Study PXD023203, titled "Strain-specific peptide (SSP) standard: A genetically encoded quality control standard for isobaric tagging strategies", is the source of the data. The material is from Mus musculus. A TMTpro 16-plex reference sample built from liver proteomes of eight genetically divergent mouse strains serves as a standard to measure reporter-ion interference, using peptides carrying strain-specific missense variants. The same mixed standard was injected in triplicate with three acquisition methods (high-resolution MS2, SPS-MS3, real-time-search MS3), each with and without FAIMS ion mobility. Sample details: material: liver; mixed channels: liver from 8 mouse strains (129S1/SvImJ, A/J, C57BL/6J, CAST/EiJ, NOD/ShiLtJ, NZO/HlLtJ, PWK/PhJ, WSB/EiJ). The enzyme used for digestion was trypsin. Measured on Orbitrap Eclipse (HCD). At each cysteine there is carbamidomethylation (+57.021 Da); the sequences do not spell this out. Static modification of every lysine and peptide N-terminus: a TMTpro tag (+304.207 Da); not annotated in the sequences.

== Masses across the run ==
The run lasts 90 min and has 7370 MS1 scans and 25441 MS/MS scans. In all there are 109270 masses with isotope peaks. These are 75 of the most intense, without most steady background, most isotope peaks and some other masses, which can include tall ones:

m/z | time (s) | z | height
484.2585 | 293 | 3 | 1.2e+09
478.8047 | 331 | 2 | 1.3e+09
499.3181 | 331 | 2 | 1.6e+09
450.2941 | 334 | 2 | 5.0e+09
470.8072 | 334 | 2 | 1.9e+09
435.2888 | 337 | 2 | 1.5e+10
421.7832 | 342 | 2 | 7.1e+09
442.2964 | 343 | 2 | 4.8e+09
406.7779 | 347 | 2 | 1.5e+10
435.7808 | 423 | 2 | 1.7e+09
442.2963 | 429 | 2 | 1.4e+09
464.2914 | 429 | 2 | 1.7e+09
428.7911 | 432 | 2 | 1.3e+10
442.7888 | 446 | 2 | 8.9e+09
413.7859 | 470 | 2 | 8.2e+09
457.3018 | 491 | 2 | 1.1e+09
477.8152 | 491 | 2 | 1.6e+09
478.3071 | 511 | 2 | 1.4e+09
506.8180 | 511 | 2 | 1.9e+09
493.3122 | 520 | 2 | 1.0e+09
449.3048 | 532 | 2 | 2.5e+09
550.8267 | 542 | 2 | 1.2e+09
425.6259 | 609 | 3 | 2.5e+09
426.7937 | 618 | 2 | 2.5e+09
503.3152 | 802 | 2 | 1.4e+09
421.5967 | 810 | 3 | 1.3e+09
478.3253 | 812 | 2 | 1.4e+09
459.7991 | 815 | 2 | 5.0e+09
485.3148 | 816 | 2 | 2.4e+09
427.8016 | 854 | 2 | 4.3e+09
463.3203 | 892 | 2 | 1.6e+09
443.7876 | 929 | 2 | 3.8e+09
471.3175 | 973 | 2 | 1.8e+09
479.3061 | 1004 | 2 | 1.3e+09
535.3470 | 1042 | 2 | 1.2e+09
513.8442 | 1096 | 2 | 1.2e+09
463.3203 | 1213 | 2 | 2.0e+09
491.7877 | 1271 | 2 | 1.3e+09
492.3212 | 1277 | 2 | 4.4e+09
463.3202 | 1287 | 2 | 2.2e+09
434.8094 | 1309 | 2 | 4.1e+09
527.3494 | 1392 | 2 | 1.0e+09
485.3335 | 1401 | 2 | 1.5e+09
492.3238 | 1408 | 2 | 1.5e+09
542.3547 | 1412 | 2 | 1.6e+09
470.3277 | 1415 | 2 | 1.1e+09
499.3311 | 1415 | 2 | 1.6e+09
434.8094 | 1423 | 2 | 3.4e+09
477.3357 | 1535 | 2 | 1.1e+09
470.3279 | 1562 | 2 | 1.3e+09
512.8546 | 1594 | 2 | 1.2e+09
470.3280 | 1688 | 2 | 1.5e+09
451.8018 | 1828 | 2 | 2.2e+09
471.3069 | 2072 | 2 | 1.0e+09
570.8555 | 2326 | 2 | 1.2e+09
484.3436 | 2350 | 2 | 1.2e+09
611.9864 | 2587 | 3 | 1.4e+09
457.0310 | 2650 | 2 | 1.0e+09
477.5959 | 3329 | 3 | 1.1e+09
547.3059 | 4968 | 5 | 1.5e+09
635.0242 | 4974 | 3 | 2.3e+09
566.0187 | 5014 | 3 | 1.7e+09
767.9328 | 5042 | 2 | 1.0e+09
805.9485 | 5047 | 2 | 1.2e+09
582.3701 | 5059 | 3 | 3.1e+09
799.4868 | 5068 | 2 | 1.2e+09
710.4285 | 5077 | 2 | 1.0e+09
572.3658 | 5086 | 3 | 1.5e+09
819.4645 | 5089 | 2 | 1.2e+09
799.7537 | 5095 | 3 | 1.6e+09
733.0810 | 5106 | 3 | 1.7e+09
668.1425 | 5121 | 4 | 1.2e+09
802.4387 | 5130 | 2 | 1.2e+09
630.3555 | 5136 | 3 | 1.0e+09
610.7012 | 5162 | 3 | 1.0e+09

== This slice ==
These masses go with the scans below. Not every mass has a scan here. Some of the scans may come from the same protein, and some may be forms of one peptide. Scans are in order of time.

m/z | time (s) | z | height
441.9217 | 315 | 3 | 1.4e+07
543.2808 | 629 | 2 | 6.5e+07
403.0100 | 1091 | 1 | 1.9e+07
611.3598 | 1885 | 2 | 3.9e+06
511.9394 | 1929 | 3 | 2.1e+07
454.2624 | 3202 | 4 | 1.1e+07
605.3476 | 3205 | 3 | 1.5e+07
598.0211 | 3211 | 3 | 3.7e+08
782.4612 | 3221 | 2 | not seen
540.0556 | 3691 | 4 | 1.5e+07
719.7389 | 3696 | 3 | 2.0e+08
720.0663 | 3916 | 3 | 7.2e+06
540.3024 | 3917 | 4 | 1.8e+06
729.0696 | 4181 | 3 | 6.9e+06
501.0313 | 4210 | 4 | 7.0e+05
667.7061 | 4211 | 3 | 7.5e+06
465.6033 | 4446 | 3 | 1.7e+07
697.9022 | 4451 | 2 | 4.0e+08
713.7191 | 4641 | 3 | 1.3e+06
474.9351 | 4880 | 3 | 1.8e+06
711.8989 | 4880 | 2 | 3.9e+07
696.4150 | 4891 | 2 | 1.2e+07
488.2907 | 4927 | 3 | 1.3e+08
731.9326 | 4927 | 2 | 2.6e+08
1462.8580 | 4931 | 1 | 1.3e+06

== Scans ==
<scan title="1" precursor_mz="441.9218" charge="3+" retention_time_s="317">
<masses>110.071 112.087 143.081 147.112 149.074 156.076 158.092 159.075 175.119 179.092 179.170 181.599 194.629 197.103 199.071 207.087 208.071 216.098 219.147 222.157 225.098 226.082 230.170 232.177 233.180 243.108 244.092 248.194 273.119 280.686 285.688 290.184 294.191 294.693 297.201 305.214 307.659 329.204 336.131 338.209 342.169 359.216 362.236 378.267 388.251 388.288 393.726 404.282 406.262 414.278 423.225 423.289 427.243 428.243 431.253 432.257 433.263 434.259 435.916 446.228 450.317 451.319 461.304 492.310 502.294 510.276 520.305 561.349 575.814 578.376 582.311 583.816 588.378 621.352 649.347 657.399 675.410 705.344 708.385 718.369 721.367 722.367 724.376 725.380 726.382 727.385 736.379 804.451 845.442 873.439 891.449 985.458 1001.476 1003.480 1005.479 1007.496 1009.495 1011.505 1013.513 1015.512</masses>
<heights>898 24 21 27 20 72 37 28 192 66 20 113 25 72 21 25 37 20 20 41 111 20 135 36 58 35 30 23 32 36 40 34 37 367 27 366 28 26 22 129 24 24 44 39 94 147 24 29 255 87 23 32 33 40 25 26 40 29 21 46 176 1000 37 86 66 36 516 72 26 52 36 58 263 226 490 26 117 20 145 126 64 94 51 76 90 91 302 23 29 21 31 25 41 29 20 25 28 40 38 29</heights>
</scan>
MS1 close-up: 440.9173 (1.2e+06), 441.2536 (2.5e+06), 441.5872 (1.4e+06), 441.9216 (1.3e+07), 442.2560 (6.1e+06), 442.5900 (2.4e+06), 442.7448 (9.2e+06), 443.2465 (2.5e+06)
Proposed peptide: AGSESHK [0.40]; alternatively AGESSHK [0.35]
These differ by one swap of neighbours.
Ions assigned, taking the likeliest candidate:
mz,ion
451.319,y1
588.378,y2
294.693,y2++
675.410,y3
338.209,y3++
804.451,y4
520.305,b3
649.347,b4
736.379,b5
873.439,b6
657.399,y3-H2O
329.204,y3-H2O++
393.726,y4-H2O++
502.294,b3-H2O
718.369,b5-H2O
492.310,a3
621.352,a4
708.385,a5
845.442,a6
435.916,precursor-H2O+++
197.103,internal SH-CO
207.087,internal SH-H2O
225.098,internal SH
110.071,imm. H
305.214,tag ion

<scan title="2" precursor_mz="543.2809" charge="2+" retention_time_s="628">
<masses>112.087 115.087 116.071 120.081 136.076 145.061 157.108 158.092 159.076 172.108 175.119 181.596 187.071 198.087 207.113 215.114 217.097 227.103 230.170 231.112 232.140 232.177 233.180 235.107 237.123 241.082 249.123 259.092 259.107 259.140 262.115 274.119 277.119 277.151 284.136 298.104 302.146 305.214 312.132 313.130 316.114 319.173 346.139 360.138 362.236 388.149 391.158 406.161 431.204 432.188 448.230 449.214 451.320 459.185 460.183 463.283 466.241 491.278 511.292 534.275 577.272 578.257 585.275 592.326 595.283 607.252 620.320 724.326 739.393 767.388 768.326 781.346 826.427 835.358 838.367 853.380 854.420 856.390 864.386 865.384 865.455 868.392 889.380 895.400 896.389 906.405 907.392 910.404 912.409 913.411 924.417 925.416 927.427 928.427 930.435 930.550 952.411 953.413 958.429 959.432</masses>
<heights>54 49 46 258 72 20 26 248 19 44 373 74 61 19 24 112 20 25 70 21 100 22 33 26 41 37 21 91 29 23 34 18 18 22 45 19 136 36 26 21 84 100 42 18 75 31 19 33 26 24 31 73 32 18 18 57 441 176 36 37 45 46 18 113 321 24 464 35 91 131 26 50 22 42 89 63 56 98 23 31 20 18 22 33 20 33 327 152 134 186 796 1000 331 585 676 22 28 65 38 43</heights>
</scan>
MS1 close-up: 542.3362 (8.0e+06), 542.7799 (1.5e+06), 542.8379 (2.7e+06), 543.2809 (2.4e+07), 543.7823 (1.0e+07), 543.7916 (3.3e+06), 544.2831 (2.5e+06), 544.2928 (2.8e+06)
Proposed peptide: GEEFSGR [0.99]
Protein: Cytochrome P450 2C38 (Cyp2c38, P56655) (or a close relative)
Ions assigned:
mz,ion
175.119,y1
232.140,y2
319.173,y3
466.241,y4
595.283,y5
724.326,y6
362.236,b1
491.278,b2
620.320,b3
767.388,b4
854.420,b5
157.108,y1-H2O
158.092,y1-NH3
215.114,y2-NH3
302.146,y3-NH3
448.230,y4-H2O
449.214,y4-NH3
577.272,y5-H2O
578.257,y5-NH3
463.283,a2
592.326,a3
739.393,a4
826.427,a5
534.275,precursor-H2O++
388.149,internal EEF-H2O
406.161,internal EEF
112.087,imm. R-NH3
120.081,imm. F
305.214,tag ion

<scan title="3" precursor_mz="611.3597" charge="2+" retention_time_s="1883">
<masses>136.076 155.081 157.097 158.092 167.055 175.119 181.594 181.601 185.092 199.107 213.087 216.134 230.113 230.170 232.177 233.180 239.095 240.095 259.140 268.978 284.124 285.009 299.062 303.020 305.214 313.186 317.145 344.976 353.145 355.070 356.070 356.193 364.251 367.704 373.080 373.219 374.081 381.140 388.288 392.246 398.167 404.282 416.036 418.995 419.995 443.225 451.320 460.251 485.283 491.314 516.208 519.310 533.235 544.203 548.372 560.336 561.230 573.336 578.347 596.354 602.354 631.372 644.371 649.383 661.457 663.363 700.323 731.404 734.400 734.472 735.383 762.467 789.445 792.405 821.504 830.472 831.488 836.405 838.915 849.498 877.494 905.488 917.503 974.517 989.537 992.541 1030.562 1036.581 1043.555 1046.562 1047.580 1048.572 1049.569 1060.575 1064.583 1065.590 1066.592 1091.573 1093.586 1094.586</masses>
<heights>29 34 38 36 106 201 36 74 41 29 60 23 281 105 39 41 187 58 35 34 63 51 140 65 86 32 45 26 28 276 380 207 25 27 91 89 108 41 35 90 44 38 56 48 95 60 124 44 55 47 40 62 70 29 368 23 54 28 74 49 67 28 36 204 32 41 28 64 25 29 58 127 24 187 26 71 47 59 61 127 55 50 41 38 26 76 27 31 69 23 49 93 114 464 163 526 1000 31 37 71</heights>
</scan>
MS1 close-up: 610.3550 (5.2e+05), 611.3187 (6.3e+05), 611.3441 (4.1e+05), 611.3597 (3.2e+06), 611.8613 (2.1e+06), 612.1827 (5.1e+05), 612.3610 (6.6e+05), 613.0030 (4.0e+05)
Proposed peptide: SVSALSPTR [0.99]
Protein: Cytochrome P450 4A10 (Cyp4a10, O88833)
Ions assigned:
mz,ion
175.119,y1
373.219,y3
460.251,y4
573.336,y5
644.371,y6
731.404,y7
830.472,y8
392.246,b1
491.314,b2
578.347,b3
649.383,b4
762.467,b5
849.498,b6
158.092,y1-NH3
259.140,y2-NH3
356.193,y3-NH3
443.225,y4-NH3
560.336,b3-H2O
631.372,b4-H2O
831.488,b6-H2O
364.251,a1
734.472,a5
821.504,a6
602.354,precursor-H2O++
305.214,tag ion

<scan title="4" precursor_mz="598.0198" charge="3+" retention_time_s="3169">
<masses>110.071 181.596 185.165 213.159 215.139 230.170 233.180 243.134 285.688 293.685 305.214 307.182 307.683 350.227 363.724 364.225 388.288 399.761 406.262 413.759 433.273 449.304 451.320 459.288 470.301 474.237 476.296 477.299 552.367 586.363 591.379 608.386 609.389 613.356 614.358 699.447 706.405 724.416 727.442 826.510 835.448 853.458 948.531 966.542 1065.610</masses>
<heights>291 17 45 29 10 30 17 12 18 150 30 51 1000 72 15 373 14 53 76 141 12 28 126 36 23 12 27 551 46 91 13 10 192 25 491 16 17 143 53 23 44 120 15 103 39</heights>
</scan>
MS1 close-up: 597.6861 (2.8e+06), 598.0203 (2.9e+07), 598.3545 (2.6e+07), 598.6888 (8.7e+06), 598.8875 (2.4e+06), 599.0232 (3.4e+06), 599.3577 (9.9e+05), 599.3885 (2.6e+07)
Proposed peptide: TAHIVLEDGTK [0.99]
Protein: Carbamoyl-phosphate synthase [ammonia], mitochondrial (Cps1, Q8C196)
Ions assigned:
mz,ion
451.320,y1
552.367,y2
609.389,y3
724.416,y4
853.458,y5
966.542,y6
1065.610,y7
406.262,b1
477.299,b2
614.358,b3
307.683,b3++
727.442,b4
364.225,b4++
826.510,b5
413.759,b5++
470.301,b6++
591.379,y3-H2O
706.405,y4-H2O
835.448,y5-H2O
948.531,y6-H2O
459.288,b2-H2O
449.304,a2
586.363,a3
699.447,a4
185.165,internal IV-CO
213.159,internal IV
215.139,internal LE-CO
243.134,internal LE
110.071,imm. H
305.214,tag ion

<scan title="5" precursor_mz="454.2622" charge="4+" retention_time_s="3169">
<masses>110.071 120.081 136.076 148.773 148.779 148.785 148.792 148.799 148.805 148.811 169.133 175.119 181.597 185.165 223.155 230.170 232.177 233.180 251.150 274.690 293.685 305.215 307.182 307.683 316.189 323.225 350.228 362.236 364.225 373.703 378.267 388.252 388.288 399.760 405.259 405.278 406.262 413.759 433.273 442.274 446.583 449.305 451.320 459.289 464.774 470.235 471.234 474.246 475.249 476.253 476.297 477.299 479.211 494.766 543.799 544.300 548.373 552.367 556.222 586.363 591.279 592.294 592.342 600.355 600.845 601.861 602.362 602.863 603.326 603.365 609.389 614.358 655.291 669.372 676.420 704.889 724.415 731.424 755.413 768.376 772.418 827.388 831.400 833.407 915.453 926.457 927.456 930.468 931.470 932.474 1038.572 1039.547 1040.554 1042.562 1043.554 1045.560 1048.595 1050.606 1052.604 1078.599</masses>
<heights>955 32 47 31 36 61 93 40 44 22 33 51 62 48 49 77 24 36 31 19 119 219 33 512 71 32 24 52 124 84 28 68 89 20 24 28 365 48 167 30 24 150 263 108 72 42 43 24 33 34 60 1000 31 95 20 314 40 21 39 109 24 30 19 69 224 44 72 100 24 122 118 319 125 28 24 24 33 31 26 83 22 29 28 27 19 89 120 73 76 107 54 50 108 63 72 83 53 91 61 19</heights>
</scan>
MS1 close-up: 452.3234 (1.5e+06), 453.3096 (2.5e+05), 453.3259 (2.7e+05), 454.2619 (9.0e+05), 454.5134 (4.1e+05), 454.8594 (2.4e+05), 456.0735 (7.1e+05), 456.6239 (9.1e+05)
Against scan 4, this peptide measures about 21.98 Da heavier. Shared peaks include scan 4's b3, b3++, b4++, b5++, y1, y2, y3 and y4.
Proposed peptide: TAHIVLEDGTK, carrying a sodium ion in place of a proton (+21.982 Da) at an undetermined site [0.90]
Protein: Carbamoyl-phosphate synthase [ammonia], mitochondrial (Cps1, Q8C196)
Ions assigned:
mz,ion
451.320,y1
552.367,y2
609.389,y3
724.415,y4
494.766,y6++
544.300,y7++
600.845,y8++
669.372,y9++
446.583,y9+++
704.889,y10++
406.262,b1
477.299,b2
614.358,b3
307.683,b3++
364.225,b4++
413.759,b5++
603.326,b8++
459.289,b2-H2O
378.267,a1
449.305,a2
586.363,a3
223.155,internal HI-CO
251.150,internal HI
479.211,internal VLE(na)D
110.071,imm. H
305.215,tag ion

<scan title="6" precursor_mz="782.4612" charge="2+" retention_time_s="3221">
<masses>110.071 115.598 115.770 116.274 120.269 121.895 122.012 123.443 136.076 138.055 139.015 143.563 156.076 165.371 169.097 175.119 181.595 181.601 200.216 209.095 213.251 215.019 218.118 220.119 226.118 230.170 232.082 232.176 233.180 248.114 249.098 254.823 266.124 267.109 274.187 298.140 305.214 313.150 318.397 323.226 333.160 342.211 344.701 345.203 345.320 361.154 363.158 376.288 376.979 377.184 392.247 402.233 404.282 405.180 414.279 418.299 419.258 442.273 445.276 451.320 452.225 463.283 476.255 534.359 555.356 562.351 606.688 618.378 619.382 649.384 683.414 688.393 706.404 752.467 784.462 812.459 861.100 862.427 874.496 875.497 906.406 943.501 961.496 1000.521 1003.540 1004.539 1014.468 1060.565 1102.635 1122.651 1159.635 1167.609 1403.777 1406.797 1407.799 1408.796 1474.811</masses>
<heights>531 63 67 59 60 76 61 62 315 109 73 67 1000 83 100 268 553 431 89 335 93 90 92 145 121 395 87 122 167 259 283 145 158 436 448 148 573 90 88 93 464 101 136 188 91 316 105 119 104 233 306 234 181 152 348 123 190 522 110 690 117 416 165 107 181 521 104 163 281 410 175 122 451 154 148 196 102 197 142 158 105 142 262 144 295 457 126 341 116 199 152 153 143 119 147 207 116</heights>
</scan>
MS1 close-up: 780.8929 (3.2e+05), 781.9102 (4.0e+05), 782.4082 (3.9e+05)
Proposed peptide: HLQEMGLK [0.99]
Protein: Alanine--glyoxylate aminotransferase (Agxt, O35423)
Ions assigned:
mz,ion
451.320,y1
752.467,y4
1122.651,y7
442.273,b1
555.356,b2
683.414,b3
812.459,b4
943.501,b5
1000.521,b6
414.279,a1
784.462,a4
110.071,imm. H
305.214,tag ion

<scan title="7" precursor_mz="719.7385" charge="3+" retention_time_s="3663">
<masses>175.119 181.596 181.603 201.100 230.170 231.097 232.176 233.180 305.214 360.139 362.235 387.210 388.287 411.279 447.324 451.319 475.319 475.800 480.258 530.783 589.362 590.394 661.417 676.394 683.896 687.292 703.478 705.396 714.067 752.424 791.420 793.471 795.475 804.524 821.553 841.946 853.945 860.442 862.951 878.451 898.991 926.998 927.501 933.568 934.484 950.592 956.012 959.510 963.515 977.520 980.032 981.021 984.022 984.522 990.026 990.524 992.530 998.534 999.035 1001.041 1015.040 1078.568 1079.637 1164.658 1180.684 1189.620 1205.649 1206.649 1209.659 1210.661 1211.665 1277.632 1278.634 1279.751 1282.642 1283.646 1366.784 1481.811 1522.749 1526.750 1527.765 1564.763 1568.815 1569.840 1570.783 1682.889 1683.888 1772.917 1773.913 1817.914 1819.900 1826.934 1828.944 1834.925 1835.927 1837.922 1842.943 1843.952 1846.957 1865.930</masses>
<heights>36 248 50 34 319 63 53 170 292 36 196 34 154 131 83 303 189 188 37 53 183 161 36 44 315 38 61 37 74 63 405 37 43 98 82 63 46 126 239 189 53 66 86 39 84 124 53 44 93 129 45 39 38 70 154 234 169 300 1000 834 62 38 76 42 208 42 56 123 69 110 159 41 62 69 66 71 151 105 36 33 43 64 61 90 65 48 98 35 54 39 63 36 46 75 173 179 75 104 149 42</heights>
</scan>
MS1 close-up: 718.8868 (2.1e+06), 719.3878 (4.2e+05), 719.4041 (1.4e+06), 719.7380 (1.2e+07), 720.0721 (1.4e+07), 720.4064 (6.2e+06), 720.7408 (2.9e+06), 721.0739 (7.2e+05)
Proposed peptide: GLNSDSVTEETLRK [0.99]
Protein: Carbamoyl-phosphate synthase [ammonia], mitochondrial (Cps1, Q8C196)
Ions assigned:
mz,ion
451.319,y1
821.553,y4
411.279,y4++
950.592,y5
475.800,y5++
1079.637,y6
1180.684,y7
1279.751,y8
1366.784,y9
683.896,y9++
1481.811,y10
1682.889,y12
841.946,y12++
362.235,b1
475.319,b2
589.362,b3
676.394,b4
791.420,b5
878.451,b6
977.520,b7
1078.568,b8
853.945,b13++
590.394,y2-NH3
703.478,y3-NH3
804.524,y4-NH3
933.568,y5-NH3
860.442,b6-H2O
959.510,b7-H2O
447.324,a2
714.067,precursor-NH3+++
360.139,internal TEE
305.214,tag ion

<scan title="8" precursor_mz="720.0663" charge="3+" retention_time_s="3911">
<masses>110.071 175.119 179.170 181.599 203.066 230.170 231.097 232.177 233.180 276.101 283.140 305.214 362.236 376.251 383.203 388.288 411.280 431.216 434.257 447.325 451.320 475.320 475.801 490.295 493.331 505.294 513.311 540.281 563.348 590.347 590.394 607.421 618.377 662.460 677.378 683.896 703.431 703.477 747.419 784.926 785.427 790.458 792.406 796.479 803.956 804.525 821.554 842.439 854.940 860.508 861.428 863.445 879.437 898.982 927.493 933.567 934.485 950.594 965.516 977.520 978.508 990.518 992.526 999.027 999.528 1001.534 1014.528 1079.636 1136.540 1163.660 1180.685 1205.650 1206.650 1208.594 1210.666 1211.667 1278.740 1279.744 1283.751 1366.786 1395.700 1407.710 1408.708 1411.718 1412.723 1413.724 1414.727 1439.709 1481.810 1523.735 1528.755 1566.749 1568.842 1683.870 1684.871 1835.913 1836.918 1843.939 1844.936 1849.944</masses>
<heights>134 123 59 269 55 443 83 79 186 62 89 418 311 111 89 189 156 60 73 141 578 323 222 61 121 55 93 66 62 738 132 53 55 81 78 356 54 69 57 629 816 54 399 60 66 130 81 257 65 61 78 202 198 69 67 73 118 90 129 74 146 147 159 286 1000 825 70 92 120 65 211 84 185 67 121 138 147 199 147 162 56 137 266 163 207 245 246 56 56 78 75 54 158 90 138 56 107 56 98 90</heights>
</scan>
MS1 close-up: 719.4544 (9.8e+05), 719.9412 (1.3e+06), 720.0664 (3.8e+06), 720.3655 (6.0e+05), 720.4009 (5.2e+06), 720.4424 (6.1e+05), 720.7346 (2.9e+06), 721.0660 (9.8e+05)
Relative to scan 7, this peptide measures about 0.98 Da heavier. Recurring here: scan 7's y5, y5++, y6, y7, y8, y9, y9++ and y10. Moved by the same mass: that scan's b3 to 590.347, b4 to 677.378, b5 to 792.406, b6 to 879.437, b7 to 978.508.
Proposed peptide: GLN(deam)SDSVTEETLRK [0.99]
Protein: Carbamoyl-phosphate synthase [ammonia], mitochondrial (Cps1, Q8C196)
Ions assigned:
mz,ion
451.320,y1
607.421,y2
821.554,y4
411.280,y4++
950.594,y5
475.801,y5++
1079.636,y6
1180.685,y7
1279.744,y8
1366.786,y9
683.896,y9++
1481.810,y10
1568.842,y11
784.926,y11++
1683.870,y12
842.439,y12++
898.982,y13++
362.236,b1
475.320,b2
590.347,b3
677.378,b4
792.406,b5
879.437,b6
978.508,b7
1208.594,b9
590.394,y2-NH3
703.477,y3-NH3
804.525,y4-NH3
933.567,y5-NH3
1163.660,y7-NH3
861.428,b6-H2O
447.325,a2
305.214,tag ion
785.427,y11++ isotope
1684.871,y12 isotope

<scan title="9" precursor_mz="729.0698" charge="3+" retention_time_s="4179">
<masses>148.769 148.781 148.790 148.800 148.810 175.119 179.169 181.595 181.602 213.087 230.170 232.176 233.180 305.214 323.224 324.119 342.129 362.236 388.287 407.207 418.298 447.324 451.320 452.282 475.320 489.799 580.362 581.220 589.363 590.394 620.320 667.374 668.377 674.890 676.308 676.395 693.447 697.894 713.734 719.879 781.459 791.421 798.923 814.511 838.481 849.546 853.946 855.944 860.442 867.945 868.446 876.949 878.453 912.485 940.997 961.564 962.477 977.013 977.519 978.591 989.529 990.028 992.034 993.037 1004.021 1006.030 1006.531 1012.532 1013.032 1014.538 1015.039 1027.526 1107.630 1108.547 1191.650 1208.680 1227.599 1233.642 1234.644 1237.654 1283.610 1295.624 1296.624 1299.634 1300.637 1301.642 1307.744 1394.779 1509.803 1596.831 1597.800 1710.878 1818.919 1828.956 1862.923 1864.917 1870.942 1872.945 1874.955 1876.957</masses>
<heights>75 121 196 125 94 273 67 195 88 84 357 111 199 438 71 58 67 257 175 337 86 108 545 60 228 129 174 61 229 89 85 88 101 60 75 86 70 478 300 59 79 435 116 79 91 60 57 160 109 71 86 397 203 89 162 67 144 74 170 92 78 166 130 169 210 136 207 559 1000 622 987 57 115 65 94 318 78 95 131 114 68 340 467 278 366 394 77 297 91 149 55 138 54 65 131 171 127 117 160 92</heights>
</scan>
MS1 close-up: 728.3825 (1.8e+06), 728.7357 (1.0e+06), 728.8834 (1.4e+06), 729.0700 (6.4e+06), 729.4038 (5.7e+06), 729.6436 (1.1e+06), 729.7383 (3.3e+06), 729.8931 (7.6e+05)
Against scan 7, this peptide measures about 27.99 Da heavier. Shared peaks include that scan's b1, b2, b3, b4, b5, b6, b7 and y1. Shifted by that mass, divided by the ion's charge: that scan's b13++ to 867.945, y4 to 849.546, y5 to 978.591, y5++ to 489.799, y6 to 1107.630.
Proposed peptide: GLNSDSVTEET(fo)LRK [0.85]
Protein: Carbamoyl-phosphate synthase [ammonia], mitochondrial (Cps1, Q8C196)
Ions assigned:
mz,ion
451.320,y1
849.546,y4
978.591,y5
489.799,y5++
1107.630,y6
1208.680,y7
1307.744,y8
1394.779,y9
697.894,y9++
1509.803,y10
1596.831,y11
798.923,y11++
1710.878,y12
855.944,y12++
912.485,y13++
362.236,b1
475.320,b2
589.363,b3
676.395,b4
791.421,b5
878.453,b6
977.519,b7
867.945,b13++
590.394,y2-NH3
961.564,y5-NH3
1191.650,y7-NH3
860.442,b6-H2O
447.324,a2
305.214,tag ion
868.446,b13++ isotope

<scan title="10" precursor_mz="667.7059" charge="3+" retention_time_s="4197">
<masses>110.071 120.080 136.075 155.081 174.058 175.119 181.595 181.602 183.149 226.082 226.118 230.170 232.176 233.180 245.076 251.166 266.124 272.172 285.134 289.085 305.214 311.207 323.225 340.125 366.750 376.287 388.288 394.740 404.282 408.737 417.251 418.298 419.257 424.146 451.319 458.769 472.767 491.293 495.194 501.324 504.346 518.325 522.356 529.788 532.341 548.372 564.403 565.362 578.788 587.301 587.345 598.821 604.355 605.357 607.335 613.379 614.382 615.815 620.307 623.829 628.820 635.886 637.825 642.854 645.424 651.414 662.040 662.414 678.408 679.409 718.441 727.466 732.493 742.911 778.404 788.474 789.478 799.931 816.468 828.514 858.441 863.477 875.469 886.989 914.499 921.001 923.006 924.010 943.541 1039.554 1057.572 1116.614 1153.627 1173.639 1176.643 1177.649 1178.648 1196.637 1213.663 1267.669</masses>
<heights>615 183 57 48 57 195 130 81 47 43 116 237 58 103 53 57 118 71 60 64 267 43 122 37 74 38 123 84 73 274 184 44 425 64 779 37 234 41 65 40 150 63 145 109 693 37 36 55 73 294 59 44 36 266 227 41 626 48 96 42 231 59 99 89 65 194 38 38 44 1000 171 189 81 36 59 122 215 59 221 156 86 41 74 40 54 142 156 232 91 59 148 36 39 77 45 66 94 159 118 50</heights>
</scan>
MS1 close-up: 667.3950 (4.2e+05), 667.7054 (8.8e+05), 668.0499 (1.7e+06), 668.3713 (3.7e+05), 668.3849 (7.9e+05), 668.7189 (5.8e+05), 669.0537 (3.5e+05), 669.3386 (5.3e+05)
Proposed peptide: NIFHQNDTIYK [0.99]
Protein: Cytochrome P450 4A10 (Cyp4a10, O88833)
Ions assigned:
mz,ion
451.319,y1
614.382,y2
727.466,y3
828.514,y4
943.541,y5
419.257,b1
532.341,b2
679.409,b3
816.468,b4
408.737,b4++
472.767,b5++
529.788,b6++
587.301,b7++
637.825,b8++
578.788,b7-NH3++
628.820,b8-H2O++
504.346,a2
651.414,a3
788.474,a4
266.124,internal HQ
285.134,internal FH
495.194,internal HQND
110.071,imm. H
120.080,imm. F
136.075,imm. Y
305.214,tag ion

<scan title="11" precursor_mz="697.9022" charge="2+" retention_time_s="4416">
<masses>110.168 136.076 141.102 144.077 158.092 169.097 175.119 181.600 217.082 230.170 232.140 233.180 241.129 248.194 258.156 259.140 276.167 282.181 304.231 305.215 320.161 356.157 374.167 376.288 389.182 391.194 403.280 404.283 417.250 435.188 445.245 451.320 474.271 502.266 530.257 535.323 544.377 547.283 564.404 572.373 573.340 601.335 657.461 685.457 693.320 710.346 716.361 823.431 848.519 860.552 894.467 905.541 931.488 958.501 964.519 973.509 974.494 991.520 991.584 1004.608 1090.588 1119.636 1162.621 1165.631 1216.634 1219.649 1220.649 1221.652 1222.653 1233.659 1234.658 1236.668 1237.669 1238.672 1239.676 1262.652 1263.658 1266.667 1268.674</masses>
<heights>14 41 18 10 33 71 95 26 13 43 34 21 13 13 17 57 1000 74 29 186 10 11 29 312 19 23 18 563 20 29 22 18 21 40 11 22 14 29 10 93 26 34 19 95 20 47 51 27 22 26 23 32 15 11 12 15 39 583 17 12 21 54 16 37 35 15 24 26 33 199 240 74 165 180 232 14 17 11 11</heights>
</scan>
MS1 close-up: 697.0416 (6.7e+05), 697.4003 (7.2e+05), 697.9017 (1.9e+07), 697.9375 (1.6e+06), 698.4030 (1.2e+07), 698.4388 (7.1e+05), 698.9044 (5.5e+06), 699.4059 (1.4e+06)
Proposed peptide: VPAIYGVDTR [0.99]
Protein: Carbamoyl-phosphate synthase [ammonia], mitochondrial (Cps1, Q8C196)
Ions assigned:
mz,ion
175.119,y1
276.167,y2
391.194,y3
547.283,y5
710.346,y6
823.431,y7
894.467,y8
991.520,y9
404.283,b1
572.373,b3
685.457,b4
848.519,b5
905.541,b6
1004.608,b7
1119.636,b8
158.092,y1-NH3
258.156,y2-H2O
259.140,y2-NH3
374.167,y3-NH3
530.257,y5-NH3
693.320,y6-NH3
973.509,y9-H2O
974.494,y9-NH3
376.288,a1
544.377,a3
657.461,a4
141.102,internal PA-CO
169.097,internal PA
217.082,internal DT
282.181,internal PAI
320.161,internal YGV
435.188,internal YGVD
445.245,internal PAIY
502.266,internal PAIYG
601.335,internal PAIYGV
136.076,imm. Y
305.215,tag ion

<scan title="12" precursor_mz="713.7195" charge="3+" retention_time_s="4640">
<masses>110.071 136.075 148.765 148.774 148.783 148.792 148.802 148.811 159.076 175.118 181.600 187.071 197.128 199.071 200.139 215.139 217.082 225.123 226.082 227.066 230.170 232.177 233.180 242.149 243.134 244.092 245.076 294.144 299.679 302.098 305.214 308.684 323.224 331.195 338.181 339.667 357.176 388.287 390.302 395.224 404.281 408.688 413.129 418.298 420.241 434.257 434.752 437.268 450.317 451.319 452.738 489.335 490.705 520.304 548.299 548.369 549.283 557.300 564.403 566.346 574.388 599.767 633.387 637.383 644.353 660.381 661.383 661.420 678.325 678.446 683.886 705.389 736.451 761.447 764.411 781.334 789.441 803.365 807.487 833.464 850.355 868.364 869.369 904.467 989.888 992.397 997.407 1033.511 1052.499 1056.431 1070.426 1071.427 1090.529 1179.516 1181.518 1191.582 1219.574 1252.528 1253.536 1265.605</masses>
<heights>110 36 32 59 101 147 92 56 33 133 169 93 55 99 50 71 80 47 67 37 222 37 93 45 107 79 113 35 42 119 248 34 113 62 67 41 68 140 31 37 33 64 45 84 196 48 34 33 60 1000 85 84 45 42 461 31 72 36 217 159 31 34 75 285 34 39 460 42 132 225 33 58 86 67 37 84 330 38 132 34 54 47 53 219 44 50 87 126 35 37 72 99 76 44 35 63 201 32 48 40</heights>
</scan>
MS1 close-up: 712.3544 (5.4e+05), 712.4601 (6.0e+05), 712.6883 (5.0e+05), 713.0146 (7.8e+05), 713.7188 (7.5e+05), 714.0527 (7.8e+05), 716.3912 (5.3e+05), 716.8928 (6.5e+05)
Proposed peptide: DQLQDEGELENIK [0.99]
Protein: a variant or close relative of Cytochrome P450 4A10 (Cyp4a10, O88833)
Ions assigned:
mz,ion
451.319,y1
564.403,y2
678.446,y3
807.487,y4
420.241,b1
548.299,b2
661.383,b3
789.441,b4
904.467,b5
1033.511,b6
1090.529,b7
1219.574,b8
661.420,y3-NH3
644.353,b3-NH3
520.304,a2
633.387,a3
761.447,a4
1191.582,a8
302.098,internal DEG
357.176,internal LQD
305.214,tag ion

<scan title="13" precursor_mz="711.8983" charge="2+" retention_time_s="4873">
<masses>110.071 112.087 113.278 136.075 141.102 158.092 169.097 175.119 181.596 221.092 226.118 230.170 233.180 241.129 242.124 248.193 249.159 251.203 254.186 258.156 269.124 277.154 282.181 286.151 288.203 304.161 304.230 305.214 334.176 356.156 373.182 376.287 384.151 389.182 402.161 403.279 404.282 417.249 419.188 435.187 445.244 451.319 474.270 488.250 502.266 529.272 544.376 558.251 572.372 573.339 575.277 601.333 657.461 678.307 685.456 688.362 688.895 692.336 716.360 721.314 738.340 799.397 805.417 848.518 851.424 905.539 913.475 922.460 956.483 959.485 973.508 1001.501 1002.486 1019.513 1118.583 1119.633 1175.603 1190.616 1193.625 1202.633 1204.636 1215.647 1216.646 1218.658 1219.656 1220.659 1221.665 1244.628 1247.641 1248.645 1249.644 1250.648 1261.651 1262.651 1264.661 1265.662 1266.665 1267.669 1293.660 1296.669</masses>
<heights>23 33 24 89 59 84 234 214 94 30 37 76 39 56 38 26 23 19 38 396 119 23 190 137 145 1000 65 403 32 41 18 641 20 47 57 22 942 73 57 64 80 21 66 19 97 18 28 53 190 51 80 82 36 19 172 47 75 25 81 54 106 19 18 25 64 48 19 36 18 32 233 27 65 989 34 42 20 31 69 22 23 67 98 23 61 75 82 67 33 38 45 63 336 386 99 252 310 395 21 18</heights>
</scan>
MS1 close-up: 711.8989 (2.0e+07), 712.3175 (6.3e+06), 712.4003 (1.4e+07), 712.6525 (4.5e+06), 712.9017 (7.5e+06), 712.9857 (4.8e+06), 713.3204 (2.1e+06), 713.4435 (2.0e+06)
Compared with scan 11, the neutral mass is about 27.99 Da heavier. Shared peaks include scan 11's b1, b3, b4, b5, b6, b8 and y1. Moved by the same mass: scan 11's y2 to 304.161, y3 to 419.188, y5 to 575.277, y6 to 738.340, y7 to 851.424.
Proposed peptide: VPAIYGVDT(fo)R [0.90]
Protein: Carbamoyl-phosphate synthase [ammonia], mitochondrial (Cps1, Q8C196)
Ions assigned:
mz,ion
175.119,y1
304.161,y2
419.188,y3
575.277,y5
738.340,y6
851.424,y7
922.460,y8
1019.513,y9
404.282,b1
572.372,b3
685.456,b4
848.518,b5
905.539,b6
1119.633,b8
158.092,y1-NH3
286.151,y2-H2O
402.161,y3-NH3
558.251,y5-NH3
721.314,y6-NH3
1001.501,y9-H2O
1002.486,y9-NH3
376.287,a1
544.376,a3
657.461,a4
141.102,internal PA-CO
169.097,internal PA
221.092,internal YG
249.159,internal IY-CO
277.154,internal IY
282.181,internal PAI
334.176,internal IYG
435.187,internal YGVD
445.244,internal PAIY
502.266,internal PAIYG
601.333,internal PAIYGV
112.087,imm. R-NH3
136.075,imm. Y
305.214,tag ion

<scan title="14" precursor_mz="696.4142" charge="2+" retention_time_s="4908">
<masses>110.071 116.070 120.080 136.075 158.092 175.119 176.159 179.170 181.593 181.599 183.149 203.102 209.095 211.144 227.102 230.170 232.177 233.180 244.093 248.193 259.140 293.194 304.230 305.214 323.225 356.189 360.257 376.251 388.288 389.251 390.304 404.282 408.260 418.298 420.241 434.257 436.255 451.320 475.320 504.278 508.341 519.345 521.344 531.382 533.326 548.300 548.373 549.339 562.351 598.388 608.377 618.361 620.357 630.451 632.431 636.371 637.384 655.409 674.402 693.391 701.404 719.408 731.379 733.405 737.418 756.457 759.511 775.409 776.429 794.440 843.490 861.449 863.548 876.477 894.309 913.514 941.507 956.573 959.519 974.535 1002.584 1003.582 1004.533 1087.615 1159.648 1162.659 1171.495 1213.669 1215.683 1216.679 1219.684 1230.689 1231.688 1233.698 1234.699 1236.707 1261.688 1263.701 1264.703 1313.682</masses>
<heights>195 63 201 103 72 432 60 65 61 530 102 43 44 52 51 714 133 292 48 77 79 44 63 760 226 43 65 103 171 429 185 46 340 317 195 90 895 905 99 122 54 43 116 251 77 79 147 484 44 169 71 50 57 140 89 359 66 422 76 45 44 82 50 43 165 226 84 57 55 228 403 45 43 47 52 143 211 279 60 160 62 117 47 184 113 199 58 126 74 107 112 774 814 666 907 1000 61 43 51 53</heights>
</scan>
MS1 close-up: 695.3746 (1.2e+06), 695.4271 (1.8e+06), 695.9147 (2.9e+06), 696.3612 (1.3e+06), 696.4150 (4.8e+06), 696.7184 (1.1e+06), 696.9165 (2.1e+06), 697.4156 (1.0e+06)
Proposed peptide: MLSTGFK [0.99]
Protein: Carbamoyl-phosphate synthase [ammonia], mitochondrial (Cps1, Q8C196) (or a close relative)
Ions assigned:
mz,ion
451.320,y1
598.388,y2
655.409,y3
756.457,y4
843.490,y5
956.573,y6
436.255,b1
549.339,b2
636.371,b3
737.418,b4
794.440,b5
941.507,b6
618.361,b3-H2O
719.408,b4-H2O
776.429,b5-H2O
408.260,a1
521.344,a2
608.377,a3
913.514,a6
120.080,imm. F
305.214,tag ion
637.384,b3 isotope

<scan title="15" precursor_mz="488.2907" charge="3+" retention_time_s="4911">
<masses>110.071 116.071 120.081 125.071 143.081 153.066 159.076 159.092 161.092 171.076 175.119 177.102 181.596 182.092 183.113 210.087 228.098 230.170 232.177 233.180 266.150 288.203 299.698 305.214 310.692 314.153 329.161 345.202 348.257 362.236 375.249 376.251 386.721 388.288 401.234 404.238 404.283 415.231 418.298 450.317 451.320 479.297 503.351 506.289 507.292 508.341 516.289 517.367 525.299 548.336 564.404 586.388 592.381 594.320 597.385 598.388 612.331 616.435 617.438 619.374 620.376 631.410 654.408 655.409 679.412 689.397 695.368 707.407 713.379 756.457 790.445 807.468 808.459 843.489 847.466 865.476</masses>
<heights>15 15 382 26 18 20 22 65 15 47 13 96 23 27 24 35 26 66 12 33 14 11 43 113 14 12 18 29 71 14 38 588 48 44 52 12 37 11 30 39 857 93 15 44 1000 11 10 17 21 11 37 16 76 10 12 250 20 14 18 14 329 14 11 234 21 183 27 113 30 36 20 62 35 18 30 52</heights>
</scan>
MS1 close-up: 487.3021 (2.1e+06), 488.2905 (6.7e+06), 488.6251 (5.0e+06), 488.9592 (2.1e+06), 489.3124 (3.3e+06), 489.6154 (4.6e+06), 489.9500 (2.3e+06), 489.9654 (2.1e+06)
Compared with scan 14, this peptide measures about 71.04 Da heavier. Shared peaks include scan 14's y1, y2, y3, y4 and y5. Moved by the same mass: that scan's b1 to 507.292 (b2 here), b2 to 620.376 (b3 here), b3 to 707.407 (b4 here), b4 to 808.459 (b5 here), b5 to 865.476 (b6 here).
Proposed peptide: AMLSTGFK [0.99]
Protein: Carbamoyl-phosphate synthase [ammonia], mitochondrial (Cps1, Q8C196) (or a close relative)
Ions assigned:
mz,ion
451.320,y1
598.388,y2
299.698,y2++
655.409,y3
756.457,y4
843.489,y5
376.251,b1
507.292,b2
620.376,b3
707.407,b4
808.459,b5
865.476,b6
689.397,b4-H2O
790.445,b5-H2O
847.466,b6-H2O
348.257,a1
479.297,a2
592.381,a3
679.412,a4
159.076,internal TG
120.081,imm. F
305.214,tag ion

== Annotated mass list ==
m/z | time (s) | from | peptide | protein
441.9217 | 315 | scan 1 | AGSESHK (only a guess) | -
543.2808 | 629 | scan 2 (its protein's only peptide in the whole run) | GEEFSGR | Cyp2c38 (or a close relative) (rests on one peptide)
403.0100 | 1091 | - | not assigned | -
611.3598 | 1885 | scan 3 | SVSALSPTR | Cyp4a10
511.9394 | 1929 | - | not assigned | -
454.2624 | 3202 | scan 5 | TAHIVLEDGTK + a sodium ion in place of a proton (+21.982 Da) (site open) | Cps1
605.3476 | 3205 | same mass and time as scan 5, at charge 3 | TAHIVLEDGTK and a sodium ion in place of a proton (+21.982 Da), position not fixed by the fragments | Cps1
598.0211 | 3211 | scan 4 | TAHIVLEDGTK | Cps1
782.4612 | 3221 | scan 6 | HLQEMGLK | Agxt
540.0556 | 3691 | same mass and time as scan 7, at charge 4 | GLNSDSVTEETLRK | Cps1
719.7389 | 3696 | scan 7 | GLNSDSVTEETLRK | Cps1
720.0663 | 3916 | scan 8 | GLN(deam)SDSVTEETLRK | Cps1
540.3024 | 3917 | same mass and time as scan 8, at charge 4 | GLN(deam)SDSVTEETLRK | Cps1
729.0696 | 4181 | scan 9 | GLNSDSVTEET(fo)LRK | Cps1
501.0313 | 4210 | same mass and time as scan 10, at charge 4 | NIFHQNDTIYK | Cyp4a10
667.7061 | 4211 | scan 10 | NIFHQNDTIYK | Cyp4a10
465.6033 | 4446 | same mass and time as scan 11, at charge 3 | VPAIYGVDTR | Cps1
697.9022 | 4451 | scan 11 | VPAIYGVDTR | Cps1
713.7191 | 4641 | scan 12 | DQLQDEGELENIK | a variant or close relative of Cyp4a10
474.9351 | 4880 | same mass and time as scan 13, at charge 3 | VPAIYGVDT(fo)R | Cps1
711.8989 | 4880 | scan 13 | VPAIYGVDT(fo)R | Cps1
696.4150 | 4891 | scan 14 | MLSTGFK | Cps1 (or a close relative)
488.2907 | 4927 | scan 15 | AMLSTGFK | Cps1 (or a close relative)
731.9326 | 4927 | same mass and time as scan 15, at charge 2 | AMLSTGFK | Cps1 (or a close relative)
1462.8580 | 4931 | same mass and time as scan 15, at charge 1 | AMLSTGFK | Cps1 (or a close relative)

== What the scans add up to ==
- Scans 3, 10 and 12: 3 peptides of Cytochrome P450 4A10 (Cyp4a10, O88833) or of its close relatives.
- Scans 4, 5, 7, 8, 9, 11, 13, 14 and 15: 5 peptides of Carbamoyl-phosphate synthase [ammonia], mitochondrial (Cps1, Q8C196). These scans cover residues 45-55, 158-167, 893-906 and 1349-1356 of its 1500 residues. 2 of the peptides could also come from a close relative.